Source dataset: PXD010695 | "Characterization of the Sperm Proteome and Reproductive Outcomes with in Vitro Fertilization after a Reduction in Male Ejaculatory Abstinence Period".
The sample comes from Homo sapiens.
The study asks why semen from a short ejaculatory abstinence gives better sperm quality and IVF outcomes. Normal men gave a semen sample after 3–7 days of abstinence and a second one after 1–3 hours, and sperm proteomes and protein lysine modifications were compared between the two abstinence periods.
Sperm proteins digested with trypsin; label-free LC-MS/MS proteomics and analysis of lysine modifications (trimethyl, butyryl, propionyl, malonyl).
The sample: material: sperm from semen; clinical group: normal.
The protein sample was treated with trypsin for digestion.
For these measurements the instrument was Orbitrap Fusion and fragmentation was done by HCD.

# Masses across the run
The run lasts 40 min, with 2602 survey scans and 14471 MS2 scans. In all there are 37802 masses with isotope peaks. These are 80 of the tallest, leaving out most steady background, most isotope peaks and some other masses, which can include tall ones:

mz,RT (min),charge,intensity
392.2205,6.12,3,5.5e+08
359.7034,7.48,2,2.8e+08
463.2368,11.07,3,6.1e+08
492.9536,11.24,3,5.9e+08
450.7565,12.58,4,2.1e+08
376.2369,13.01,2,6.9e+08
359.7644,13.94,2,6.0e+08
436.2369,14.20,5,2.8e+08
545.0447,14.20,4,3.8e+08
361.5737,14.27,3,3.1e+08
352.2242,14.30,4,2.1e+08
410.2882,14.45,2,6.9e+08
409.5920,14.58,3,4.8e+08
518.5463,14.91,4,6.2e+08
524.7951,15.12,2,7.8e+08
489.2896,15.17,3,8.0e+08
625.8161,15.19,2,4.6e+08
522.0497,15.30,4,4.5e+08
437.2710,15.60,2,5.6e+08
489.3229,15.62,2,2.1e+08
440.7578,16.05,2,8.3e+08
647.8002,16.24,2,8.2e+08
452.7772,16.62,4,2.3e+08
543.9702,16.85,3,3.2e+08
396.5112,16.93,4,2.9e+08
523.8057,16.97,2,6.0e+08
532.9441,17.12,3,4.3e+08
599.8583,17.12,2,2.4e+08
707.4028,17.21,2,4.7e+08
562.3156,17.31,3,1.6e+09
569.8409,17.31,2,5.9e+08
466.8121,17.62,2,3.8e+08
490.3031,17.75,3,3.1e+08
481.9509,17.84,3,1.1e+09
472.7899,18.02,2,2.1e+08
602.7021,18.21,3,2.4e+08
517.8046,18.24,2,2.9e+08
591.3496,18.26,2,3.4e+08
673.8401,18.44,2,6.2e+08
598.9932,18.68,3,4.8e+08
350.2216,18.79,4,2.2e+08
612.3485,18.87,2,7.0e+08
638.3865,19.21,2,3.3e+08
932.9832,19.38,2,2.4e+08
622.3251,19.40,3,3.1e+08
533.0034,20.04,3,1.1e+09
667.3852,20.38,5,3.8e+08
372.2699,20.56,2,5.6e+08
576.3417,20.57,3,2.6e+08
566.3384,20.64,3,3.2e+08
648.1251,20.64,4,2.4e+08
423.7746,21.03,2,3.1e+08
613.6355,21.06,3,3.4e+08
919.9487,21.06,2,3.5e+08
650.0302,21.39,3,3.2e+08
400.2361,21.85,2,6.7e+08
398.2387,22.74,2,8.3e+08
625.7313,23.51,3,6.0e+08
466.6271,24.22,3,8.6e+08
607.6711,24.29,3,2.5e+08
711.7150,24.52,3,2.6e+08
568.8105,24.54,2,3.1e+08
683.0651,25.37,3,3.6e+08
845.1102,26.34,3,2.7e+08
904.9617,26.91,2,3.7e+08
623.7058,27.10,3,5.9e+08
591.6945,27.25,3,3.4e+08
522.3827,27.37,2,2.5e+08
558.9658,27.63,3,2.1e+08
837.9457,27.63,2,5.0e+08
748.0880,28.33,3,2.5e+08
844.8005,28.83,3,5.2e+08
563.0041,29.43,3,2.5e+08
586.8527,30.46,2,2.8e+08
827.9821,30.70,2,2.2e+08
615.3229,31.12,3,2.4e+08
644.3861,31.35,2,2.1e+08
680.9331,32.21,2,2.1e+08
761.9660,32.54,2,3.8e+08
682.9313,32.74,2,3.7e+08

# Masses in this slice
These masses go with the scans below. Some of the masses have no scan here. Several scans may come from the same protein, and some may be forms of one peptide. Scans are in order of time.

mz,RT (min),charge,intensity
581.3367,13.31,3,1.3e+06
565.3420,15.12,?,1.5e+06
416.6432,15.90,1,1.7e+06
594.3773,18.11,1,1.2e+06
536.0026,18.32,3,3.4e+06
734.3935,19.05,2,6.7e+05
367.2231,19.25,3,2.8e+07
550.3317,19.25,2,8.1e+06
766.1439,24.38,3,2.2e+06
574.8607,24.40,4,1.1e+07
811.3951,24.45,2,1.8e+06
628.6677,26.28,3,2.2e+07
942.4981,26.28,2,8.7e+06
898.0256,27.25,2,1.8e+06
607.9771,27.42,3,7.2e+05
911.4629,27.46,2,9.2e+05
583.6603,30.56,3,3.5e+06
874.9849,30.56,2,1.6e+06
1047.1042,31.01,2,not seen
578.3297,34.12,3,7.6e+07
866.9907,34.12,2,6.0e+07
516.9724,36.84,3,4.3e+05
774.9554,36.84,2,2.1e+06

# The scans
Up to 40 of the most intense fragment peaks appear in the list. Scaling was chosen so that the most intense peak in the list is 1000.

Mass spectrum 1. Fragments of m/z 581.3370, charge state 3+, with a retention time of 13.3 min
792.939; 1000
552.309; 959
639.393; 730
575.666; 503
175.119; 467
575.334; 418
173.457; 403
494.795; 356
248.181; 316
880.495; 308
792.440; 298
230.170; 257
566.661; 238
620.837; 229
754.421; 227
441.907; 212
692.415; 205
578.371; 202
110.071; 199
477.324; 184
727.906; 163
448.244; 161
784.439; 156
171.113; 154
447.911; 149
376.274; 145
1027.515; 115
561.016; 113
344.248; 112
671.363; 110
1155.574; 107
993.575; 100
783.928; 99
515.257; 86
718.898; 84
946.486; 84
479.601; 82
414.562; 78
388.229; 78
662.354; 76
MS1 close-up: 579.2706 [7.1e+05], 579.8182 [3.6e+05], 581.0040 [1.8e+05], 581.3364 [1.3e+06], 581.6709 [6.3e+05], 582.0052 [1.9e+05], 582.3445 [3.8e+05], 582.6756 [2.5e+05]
Interpreted peaks: 175.119 is y1, 639.393 is y5, 754.421 is y6, 1027.515 is y9, 1155.574 is y11, 494.795 is b6^2, 552.309 is b7^2, 620.837 is b8^2, 671.363 is b9^2, 727.906 is b10^2, 784.439 is b11^2, 662.354 is b9-18^2, 718.898 is b10-18^2, 575.334 is prec-18^3, 575.666 is prec-17^3, 110.071 is imm H, 230.170 is cleaved tag
Proposed peptide: [TMT6plex]-K[TMT6plex]GAGTDDHTLIR (confidence 99%)

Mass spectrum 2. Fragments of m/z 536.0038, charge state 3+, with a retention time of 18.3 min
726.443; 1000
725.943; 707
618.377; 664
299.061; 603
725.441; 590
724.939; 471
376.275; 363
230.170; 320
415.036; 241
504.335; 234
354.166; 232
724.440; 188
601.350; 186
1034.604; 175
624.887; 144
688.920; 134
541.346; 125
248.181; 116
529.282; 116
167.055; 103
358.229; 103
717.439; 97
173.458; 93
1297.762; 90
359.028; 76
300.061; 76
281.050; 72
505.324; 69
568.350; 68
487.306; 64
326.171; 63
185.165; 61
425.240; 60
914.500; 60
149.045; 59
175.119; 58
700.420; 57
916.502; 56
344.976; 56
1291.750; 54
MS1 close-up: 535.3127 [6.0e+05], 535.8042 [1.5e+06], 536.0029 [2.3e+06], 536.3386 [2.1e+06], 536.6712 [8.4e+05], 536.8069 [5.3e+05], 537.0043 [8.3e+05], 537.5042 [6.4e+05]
Interpreted peaks: 376.275 is y1, 568.350 is y5^2, 624.887 is y6^2, 358.229 is b1, 230.170 is cleaved tag
Proposed peptide: [TMT6plex]-QLLK[TMT6plex]EC[Carbamidomethyl]K[TMT6plex] (confidence 45%)

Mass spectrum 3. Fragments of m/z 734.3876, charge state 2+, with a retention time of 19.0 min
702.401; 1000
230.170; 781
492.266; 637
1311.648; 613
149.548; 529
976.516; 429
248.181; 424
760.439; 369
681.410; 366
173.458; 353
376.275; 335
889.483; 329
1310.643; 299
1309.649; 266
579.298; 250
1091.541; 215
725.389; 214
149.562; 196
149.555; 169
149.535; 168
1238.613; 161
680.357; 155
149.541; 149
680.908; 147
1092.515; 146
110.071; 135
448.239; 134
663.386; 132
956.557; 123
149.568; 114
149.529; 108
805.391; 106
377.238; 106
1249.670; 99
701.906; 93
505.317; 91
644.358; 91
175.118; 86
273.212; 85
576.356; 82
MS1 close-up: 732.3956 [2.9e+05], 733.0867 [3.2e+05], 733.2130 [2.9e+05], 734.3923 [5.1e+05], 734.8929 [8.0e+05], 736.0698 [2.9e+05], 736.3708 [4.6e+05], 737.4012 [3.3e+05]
Interpreted peaks: 376.275 is y1, 505.317 is y2, 576.356 is y3, 663.386 is y4, 889.483 is y6, 976.516 is y7, 1091.541 is y8, 377.238 is b1, 492.266 is b2, 579.298 is b3, 805.391 is b5, 1092.515 is b8, 725.389 is prec-18^2, 230.170 is cleaved tag
Proposed peptide: [TMT6plex]-FDSPESAEK[TMT6plex] (confidence 99%)

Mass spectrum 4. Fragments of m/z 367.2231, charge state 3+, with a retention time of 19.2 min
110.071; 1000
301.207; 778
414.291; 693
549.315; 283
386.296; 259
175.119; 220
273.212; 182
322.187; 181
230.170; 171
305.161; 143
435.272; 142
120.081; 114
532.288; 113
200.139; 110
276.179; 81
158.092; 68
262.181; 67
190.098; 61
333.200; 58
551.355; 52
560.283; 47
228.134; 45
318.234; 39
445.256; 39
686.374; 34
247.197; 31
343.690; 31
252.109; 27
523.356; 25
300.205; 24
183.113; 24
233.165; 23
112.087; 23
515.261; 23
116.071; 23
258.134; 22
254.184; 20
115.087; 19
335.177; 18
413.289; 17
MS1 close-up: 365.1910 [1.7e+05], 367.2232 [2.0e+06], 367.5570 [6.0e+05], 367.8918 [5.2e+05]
Interpreted peaks: 175.119 is y1, 322.187 is y2, 435.272 is y3, 549.315 is y4, 686.374 is y5, 343.690 is y5^2, 301.207 is b1, 414.291 is b2, 551.355 is b3, 276.179 is b3^2, 333.200 is b4^2, 158.092 is y1-17, 305.161 is y2-17, 532.288 is y4-17, 335.177 is y5-17^2, 273.212 is a1, 386.296 is a2, 523.356 is a3, 200.139 is internal NI-28, 228.134 is internal NI, 252.109 is internal HN, 110.071 is imm H, 112.087 is imm R-17, 120.081 is imm F, 230.170 is cleaved tag
Proposed peptide: [TMT6plex]-AIHNIFR (confidence 99%)

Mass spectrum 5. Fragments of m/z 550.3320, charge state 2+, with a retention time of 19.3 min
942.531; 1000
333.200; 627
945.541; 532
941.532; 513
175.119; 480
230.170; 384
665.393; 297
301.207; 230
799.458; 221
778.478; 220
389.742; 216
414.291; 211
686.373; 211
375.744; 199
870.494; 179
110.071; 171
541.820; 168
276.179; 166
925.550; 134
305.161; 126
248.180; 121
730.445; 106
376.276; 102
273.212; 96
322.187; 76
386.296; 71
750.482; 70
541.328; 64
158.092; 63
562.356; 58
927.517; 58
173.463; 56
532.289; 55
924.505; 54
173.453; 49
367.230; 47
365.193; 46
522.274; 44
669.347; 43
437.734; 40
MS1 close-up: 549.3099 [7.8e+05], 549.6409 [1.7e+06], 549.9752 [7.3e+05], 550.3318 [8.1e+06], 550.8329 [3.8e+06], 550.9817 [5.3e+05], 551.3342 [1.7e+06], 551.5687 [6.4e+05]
The same neutral mass as scan 4, in a different charge state and at about the same time. The peaks in common include scan 4's b1, b2, b4^2, y1, y2 and y5.
Interpreted peaks: 175.119 is y1, 322.187 is y2, 686.373 is y5, 799.458 is y6, 301.207 is b1, 414.291 is b2, 665.393 is b4, 333.200 is b4^2, 778.478 is b5, 389.742 is b5^2, 925.550 is b6, 158.092 is y1-17, 305.161 is y2-17, 532.289 is y4-17, 669.347 is y5-17, 273.212 is a1, 386.296 is a2, 750.482 is a5, 541.328 is prec-18^2, 541.820 is prec-17^2, 365.193 is internal IHN, 110.071 is imm H, 230.170 is cleaved tag
Proposed peptide: [TMT6plex]-AIHNIFR (confidence 98%)

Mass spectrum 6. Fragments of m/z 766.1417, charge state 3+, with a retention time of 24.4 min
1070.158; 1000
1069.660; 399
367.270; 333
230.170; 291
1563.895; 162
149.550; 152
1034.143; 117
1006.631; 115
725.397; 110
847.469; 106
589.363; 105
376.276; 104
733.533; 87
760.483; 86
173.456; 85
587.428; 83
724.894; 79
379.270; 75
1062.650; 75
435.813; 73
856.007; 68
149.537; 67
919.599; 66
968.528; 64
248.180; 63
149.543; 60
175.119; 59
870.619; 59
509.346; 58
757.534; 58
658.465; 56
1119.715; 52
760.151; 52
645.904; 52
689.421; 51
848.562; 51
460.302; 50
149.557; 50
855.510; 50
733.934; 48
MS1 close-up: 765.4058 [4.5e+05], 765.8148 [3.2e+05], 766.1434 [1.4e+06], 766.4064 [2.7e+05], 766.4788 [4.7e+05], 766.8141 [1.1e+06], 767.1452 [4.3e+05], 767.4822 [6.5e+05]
Interpreted peaks: 376.276 is y1, 733.533 is y2, 367.270 is y2^2, 848.562 is y3, 919.599 is y4, 460.302 is y4^2, 1006.631 is y5, 1119.715 is y6, 855.510 is y11^2, 587.428 is b1, 658.465 is b2, 757.534 is b3, 379.270 is b3^2, 870.619 is b4, 435.813 is b4^2, 509.346 is b5^2, 589.363 is b6^2, 645.904 is b7^2, 689.421 is b8^2, 1563.895 is b10, 230.170 is cleaved tag, 856.007 is y11^2 13C
Proposed peptide: [TMT6plex]-K[TMT6plex]AVIFC[Carbamidomethyl]LSADK[TMT6plex]K[TMT6plex] (confidence 90%)

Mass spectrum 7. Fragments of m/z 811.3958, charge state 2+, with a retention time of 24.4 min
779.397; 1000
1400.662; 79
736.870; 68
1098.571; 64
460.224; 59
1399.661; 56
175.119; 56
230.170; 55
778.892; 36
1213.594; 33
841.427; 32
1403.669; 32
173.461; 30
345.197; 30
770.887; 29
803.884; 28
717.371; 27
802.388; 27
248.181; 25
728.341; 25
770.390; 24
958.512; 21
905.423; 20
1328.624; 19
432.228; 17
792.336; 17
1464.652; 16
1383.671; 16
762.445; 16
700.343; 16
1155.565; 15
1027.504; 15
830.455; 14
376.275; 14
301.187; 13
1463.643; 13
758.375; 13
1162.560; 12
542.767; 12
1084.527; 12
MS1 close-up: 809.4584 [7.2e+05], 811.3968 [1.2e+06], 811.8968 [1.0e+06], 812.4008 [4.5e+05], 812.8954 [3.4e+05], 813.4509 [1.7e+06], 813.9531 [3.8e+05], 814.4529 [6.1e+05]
Interpreted peaks: 175.119 is y1, 717.371 is y6, 830.455 is y7, 958.512 is y8, 1162.560 is y10, 345.197 is b1, 460.224 is b2, 792.336 is b5, 905.423 is b6, 700.343 is y6-17, 1098.571 is y10-64, 1213.594 is y11-64, 728.341 is b5-64, 841.427 is b6-64, 1027.504 is b7-64, 1084.527 is b8-64, 1155.565 is b9-64, 1383.671 is b11-64, 432.228 is a2, 779.397 is prec-64^2, 802.388 is prec-18^2, 230.170 is cleaved tag
Proposed peptide: [TMT6plex]-DDGM[Oxidation]QIWGAVER (confidence 90%)

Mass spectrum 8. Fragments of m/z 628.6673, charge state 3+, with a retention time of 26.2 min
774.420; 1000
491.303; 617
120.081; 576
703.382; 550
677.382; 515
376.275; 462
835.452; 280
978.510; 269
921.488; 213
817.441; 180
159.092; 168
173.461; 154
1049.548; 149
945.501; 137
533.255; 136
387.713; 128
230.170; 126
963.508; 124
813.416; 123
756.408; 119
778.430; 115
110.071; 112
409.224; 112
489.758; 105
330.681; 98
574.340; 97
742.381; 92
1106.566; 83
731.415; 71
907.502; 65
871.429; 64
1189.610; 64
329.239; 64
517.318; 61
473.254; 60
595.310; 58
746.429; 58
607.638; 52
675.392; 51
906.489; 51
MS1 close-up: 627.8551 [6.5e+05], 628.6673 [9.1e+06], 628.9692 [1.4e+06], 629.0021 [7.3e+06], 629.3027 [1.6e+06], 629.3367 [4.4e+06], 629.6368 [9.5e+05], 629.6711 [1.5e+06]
Interpreted peaks: 376.275 is y1, 491.303 is y2, 677.382 is y3, 778.430 is y4, 835.452 is y5, 906.489 is y6, 963.508 is y7, 329.239 is b1, 517.318 is b3, 574.340 is b4, 703.382 is b5, 774.420 is b6, 921.488 is b7, 978.510 is b8, 1049.548 is b9, 1106.566 is b10, 330.681 is y3-17^2, 817.441 is y5-18, 409.224 is y5-18^2, 945.501 is y7-18, 473.254 is y7-18^2, 756.408 is b6-18, 1189.610 is b11-18, 675.392 is a5, 746.429 is a6, 120.081 is imm F, 159.092 is imm W, 230.170 is cleaved tag
Proposed peptide: [TMT6plex]-VSTGEAFGAGTWDK[TMT6plex] (confidence 99%)

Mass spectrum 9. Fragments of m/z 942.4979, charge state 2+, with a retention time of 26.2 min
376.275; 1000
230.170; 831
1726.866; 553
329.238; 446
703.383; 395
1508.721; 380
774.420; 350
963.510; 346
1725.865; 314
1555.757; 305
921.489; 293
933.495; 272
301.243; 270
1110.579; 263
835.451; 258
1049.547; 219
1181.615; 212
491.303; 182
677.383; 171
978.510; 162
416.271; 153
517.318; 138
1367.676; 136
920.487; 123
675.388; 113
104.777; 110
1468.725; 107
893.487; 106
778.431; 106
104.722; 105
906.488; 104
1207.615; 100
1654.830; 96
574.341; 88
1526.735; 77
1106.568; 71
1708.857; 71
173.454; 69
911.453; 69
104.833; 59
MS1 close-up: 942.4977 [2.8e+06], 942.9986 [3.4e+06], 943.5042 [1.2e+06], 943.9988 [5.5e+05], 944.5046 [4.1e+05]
The same neutral mass as scan 8, in a different charge state and at about the same time. The peaks in common include that scan's b10, y1, y2, y3, y4, y5, y6 and y7.
Interpreted peaks: 376.275 is y1, 491.303 is y2, 677.383 is y3, 778.431 is y4, 835.451 is y5, 906.488 is y6, 963.510 is y7, 1110.579 is y8, 1181.615 is y9, 1367.676 is y11, 1468.725 is y12, 1555.757 is y13, 329.238 is b1, 416.271 is b2, 517.318 is b3, 574.341 is b4, 703.383 is b5, 774.420 is b6, 921.489 is b7, 978.510 is b8, 1049.547 is b9, 1106.568 is b10, 1207.615 is b11, 1508.721 is b13, 301.243 is a1, 675.388 is a5, 933.495 is prec-18^2, 230.170 is cleaved tag
Proposed peptide: [TMT6plex]-VSTGEAFGAGTWDK[TMT6plex] (confidence 99%)

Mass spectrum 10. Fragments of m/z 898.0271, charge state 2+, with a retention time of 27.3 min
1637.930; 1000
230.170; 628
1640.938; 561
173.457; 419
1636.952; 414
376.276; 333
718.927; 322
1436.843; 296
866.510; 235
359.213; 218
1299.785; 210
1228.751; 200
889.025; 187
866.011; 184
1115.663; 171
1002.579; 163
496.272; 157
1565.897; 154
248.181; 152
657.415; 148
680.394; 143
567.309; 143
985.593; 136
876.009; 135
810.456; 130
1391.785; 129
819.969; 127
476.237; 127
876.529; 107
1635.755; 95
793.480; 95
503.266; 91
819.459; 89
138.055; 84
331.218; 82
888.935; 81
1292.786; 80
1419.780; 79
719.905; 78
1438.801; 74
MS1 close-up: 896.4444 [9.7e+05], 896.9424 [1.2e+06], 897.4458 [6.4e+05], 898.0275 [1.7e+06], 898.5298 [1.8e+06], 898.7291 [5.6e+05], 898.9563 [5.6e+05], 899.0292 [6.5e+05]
Interpreted peaks: 376.276 is y1, 985.593 is y7, 1292.786 is y10, 503.266 is b3, 810.456 is b6, 1419.780 is b12, 1002.579 is b8-18, 1391.785 is a12, 889.025 is prec-18^2, 230.170 is cleaved tag
Proposed peptide: [TMT6plex]-GESPPLPLDNLGK[TMT6plex] (confidence 50%)

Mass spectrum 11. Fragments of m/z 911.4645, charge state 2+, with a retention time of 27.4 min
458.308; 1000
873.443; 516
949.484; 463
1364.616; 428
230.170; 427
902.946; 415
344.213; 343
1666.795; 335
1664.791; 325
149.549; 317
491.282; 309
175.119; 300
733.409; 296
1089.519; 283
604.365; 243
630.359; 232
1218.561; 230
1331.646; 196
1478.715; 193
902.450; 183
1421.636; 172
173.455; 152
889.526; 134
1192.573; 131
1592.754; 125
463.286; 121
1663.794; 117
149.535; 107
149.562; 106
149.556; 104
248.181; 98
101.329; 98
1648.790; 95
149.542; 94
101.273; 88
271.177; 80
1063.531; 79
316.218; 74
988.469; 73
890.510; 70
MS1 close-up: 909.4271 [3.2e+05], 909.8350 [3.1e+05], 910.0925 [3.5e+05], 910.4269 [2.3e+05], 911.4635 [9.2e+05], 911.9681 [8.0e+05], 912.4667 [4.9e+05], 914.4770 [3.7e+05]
Interpreted peaks: 175.119 is y1, 458.308 is y4, 630.359 is y6, 873.443 is y8, 988.469 is y9, 1089.519 is y10, 1218.561 is y11, 1331.646 is y12, 1478.715 is y13, 344.213 is b1, 491.282 is b2, 604.365 is b3, 733.409 is b4, 949.484 is b6, 1063.531 is b7, 1192.573 is b8, 1364.616 is b10, 1421.636 is b11, 271.177 is y2-17, 316.218 is a1, 463.286 is a2, 902.450 is prec-18^2, 902.946 is prec-17^2, 230.170 is cleaved tag
Proposed peptide: [TMT6plex]-NFLETDNEGN[Deamidated]GILR (confidence 99%)

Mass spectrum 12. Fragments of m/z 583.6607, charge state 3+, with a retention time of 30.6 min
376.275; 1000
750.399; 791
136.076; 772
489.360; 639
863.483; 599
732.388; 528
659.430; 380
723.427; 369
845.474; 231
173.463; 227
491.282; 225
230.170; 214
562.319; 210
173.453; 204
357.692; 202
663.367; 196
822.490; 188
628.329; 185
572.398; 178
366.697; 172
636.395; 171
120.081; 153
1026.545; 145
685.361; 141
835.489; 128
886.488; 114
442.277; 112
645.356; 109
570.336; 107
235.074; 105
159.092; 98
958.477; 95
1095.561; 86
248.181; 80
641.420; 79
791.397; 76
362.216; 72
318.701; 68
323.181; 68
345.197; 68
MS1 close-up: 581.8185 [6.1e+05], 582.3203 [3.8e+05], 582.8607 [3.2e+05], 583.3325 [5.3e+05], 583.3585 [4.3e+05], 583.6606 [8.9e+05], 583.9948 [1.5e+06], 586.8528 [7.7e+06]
Interpreted peaks: 376.275 is y1, 489.360 is y2, 636.395 is y3, 318.701 is y3^2, 723.427 is y4, 362.216 is y4^2, 886.488 is y5, 491.282 is b2, 562.319 is b3, 663.367 is b4, 750.399 is b5, 863.483 is b6, 1026.545 is b7, 572.398 is y3-64, 659.430 is y4-64, 822.490 is y5-64, 645.356 is b4-18, 732.388 is b5-18, 845.474 is b6-18, 1095.561 is b8-18, 835.489 is a6, 235.074 is internal SM[Oxidation], 120.081 is imm F, 136.076 is imm Y, 230.170 is cleaved tag
Proposed peptide: [TMT6plex]-NFATSLYSM[Oxidation]IK[TMT6plex] (confidence 99%)
Probably co-isolated: [TMT6plex]-DPWYSWDQPGLR [z=3] - 442.277 is y4, 570.336 is y5, 628.329 is b3, 685.361 is y6, 791.397 is b4, 958.477 is y8

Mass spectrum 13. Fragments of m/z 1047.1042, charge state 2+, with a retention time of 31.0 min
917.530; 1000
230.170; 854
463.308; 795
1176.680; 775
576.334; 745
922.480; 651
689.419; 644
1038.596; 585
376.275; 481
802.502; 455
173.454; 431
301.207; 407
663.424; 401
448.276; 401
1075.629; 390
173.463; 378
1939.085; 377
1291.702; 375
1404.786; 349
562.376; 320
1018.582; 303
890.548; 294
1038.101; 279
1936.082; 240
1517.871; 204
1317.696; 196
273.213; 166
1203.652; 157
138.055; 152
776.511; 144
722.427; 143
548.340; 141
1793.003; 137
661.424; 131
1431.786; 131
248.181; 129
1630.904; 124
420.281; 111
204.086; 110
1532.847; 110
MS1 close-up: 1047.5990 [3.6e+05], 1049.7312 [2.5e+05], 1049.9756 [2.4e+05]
Interpreted peaks: 376.275 is y1, 463.308 is y2, 562.376 is y3, 663.424 is y4, 776.511 is y5, 890.548 is y6, 1075.629 is y8, 1176.680 is y9, 1291.702 is y10, 1404.786 is y11, 1517.871 is y12, 1793.003 is y14, 301.207 is b1, 448.276 is b2, 576.334 is b3, 689.419 is b4, 802.502 is b5, 917.530 is b6, 1018.582 is b7, 1203.652 is b9, 1317.696 is b10, 1630.904 is b13, 273.213 is a1, 420.281 is a2, 548.340 is a3, 661.424 is a4, 1038.101 is prec-18^2, 1038.596 is prec-17^2, 230.170 is cleaved tag
Proposed peptide: [TMT6plex]-AFQLLDTGQNLTVSK[TMT6plex] (confidence 99%)

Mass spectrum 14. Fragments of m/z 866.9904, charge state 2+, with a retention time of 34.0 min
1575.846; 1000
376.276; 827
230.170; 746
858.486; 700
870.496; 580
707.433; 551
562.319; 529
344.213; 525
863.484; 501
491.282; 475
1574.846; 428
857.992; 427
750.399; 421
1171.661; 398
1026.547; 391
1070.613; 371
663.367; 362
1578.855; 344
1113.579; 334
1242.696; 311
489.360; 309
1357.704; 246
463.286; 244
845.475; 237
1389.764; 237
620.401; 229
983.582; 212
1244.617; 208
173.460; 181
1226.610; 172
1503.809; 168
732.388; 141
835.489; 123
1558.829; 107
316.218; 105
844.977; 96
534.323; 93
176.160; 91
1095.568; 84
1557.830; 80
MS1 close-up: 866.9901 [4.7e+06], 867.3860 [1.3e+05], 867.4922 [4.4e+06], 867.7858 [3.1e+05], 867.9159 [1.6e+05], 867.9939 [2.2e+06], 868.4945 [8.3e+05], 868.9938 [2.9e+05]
Against scan 12, the neutral mass is about 15.99 Da lighter. Shared peaks include scan 12's b2, b3, b4, b5, b6, b7, y1 and y2. Shifted by that mass: scan 12's y3 to 620.401, y4 to 707.433, y5 to 870.496.
Interpreted peaks: 376.276 is y1, 489.360 is y2, 620.401 is y3, 707.433 is y4, 870.496 is y5, 983.582 is y6, 1070.613 is y7, 1171.661 is y8, 1242.696 is y9, 1389.764 is y10, 344.213 is b1, 491.282 is b2, 562.319 is b3, 663.367 is b4, 750.399 is b5, 863.484 is b6, 1026.547 is b7, 1113.579 is b8, 1244.617 is b9, 1357.704 is b10, 732.388 is b5-18, 845.475 is b6-18, 1095.568 is b8-18, 1226.610 is b9-18, 316.218 is a1, 463.286 is a2, 534.323 is a3, 835.489 is a6, 857.992 is prec-18^2, 230.170 is cleaved tag
Proposed peptide: [TMT6plex]-NFATSLYSMIK[TMT6plex] (confidence 99%)

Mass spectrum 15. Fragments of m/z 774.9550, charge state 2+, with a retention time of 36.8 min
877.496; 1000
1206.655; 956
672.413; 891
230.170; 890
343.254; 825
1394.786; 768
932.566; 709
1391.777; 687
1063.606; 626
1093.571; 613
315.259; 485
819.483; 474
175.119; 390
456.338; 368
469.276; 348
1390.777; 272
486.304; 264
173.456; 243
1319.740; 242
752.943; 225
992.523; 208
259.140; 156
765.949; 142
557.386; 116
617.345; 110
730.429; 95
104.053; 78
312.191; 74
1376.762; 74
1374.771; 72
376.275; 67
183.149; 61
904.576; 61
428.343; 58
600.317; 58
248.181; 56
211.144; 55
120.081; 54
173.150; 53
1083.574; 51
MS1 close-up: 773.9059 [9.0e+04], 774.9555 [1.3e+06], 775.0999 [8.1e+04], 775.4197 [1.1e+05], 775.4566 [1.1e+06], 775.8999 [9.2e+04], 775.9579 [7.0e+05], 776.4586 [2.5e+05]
Interpreted peaks: 175.119 is y1, 486.304 is y4, 617.345 is y5, 730.429 is y6, 877.496 is y7, 992.523 is y8, 1093.571 is y9, 1206.655 is y10, 343.254 is b1, 456.338 is b2, 557.386 is b3, 672.413 is b4, 819.483 is b5, 932.566 is b6, 1063.606 is b7, 259.140 is y2-17, 469.276 is y4-17, 600.317 is y5-17, 315.259 is a1, 428.343 is a2, 904.576 is a6, 765.949 is prec-18^2, 183.149 is internal PL-28, 211.144 is internal PL, 312.191 is internal PLT, 104.053 is imm M, 120.081 is imm F, 230.170 is cleaved tag
Proposed peptide: [TMT6plex]-IITDFLMPLTR (confidence 99%)

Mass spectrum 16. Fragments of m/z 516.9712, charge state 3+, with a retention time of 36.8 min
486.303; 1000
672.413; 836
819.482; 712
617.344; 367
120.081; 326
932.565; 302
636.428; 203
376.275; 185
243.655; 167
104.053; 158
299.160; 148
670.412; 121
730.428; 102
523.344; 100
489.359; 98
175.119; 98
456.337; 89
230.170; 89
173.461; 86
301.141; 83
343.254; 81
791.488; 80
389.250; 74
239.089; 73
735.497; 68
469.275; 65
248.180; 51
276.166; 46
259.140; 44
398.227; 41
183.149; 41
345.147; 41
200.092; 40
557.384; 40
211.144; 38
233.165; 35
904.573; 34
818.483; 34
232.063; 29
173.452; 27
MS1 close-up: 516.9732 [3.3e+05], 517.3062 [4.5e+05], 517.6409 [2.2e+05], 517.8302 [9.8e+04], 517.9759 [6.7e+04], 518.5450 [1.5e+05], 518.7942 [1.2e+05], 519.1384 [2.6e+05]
The same neutral mass as scan 15, at another charge and at about the same time. Shared peaks include scan 15's b3, b4, b5, b6, y1, y4, y5 and y6.
Interpreted peaks: 175.119 is y1, 276.166 is y2, 389.250 is y3, 486.303 is y4, 243.655 is y4^2, 617.344 is y5, 730.428 is y6, 343.254 is b1, 456.337 is b2, 557.384 is b3, 672.413 is b4, 819.482 is b5, 932.565 is b6, 259.140 is y2-17, 469.275 is y4-17, 791.488 is a5, 904.573 is a6, 183.149 is internal PL-28, 211.144 is internal PL, 104.053 is imm M, 120.081 is imm F, 230.170 is cleaved tag
Proposed peptide: [TMT6plex]-IITDFLMPLTR (confidence 99%)

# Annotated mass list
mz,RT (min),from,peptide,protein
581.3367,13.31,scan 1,[TMT6plex]-K[TMT6plex]GAGTDDHTLIR,ANXA5
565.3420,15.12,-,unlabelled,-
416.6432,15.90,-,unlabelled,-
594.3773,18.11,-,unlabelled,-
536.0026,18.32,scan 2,[TMT6plex]-QLLK[TMT6plex]EC[Carbamidomethyl]K[TMT6plex] (only a guess),"EFCAB6, if the peptide is right"
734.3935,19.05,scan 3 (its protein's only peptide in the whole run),[TMT6plex]-FDSPESAEK[TMT6plex],MYEF2 (rests on one peptide)
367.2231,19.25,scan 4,[TMT6plex]-AIHNIFR,APPL2 (or a close relative)
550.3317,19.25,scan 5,[TMT6plex]-AIHNIFR,APPL2 (or a close relative)
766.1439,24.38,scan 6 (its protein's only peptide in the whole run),[TMT6plex]-K[TMT6plex]AVIFC[Carbamidomethyl]LSADK[TMT6plex]K[TMT6plex],DSTN (rests on one peptide)
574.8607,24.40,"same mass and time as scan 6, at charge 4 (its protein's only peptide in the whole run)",[TMT6plex]-K[TMT6plex]AVIFC[Carbamidomethyl]LSADK[TMT6plex]K[TMT6plex],DSTN (rests on one peptide)
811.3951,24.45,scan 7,[TMT6plex]-DDGM[Oxidation]QIWGAVER,ALOX15B
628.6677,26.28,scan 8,[TMT6plex]-VSTGEAFGAGTWDK[TMT6plex],ALOX15B
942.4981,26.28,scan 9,[TMT6plex]-VSTGEAFGAGTWDK[TMT6plex],ALOX15B
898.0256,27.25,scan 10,[TMT6plex]-GESPPLPLDNLGK[TMT6plex] (uncertain),"ALOX15B, if the peptide is right"
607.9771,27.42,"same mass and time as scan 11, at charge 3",[TMT6plex]-NFLETDNEGN[Deamidated]GILR,EFCAB6
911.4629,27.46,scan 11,[TMT6plex]-NFLETDNEGN[Deamidated]GILR,EFCAB6
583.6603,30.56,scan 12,[TMT6plex]-NFATSLYSM[Oxidation]IK[TMT6plex],ANXA5
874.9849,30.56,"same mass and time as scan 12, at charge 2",[TMT6plex]-NFATSLYSM[Oxidation]IK[TMT6plex],ANXA5
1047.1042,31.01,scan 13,[TMT6plex]-AFQLLDTGQNLTVSK[TMT6plex],EFCAB6
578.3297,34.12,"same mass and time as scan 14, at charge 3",[TMT6plex]-NFATSLYSMIK[TMT6plex],ANXA5
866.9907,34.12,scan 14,[TMT6plex]-NFATSLYSMIK[TMT6plex],ANXA5
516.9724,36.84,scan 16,[TMT6plex]-IITDFLMPLTR,EFCAB6
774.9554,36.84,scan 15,[TMT6plex]-IITDFLMPLTR,EFCAB6

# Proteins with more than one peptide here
- Scans 1, 12 and 14: 2 peptides of Annexin A5 (ANXA5, P08758). These scans cover residues 260-271 and 291-301 of its 320 residues.
- Scans 7, 8 and 9: 2 peptides of Polyunsaturated fatty acid lipoxygenase ALOX15B (ALOX15B, O15296). These scans cover residues 8-21 and 475-486 of its 676 residues. Scan 10 may belong here too.
- Scans 11, 13, 15 and 16: 3 peptides of EF-hand calcium-binding domain-containing protein 6 (EFCAB6, Q5THR3). These scans cover residues 78-92, 98-108 and 855-868 of its 1501 residues. Scan 2 may belong here too.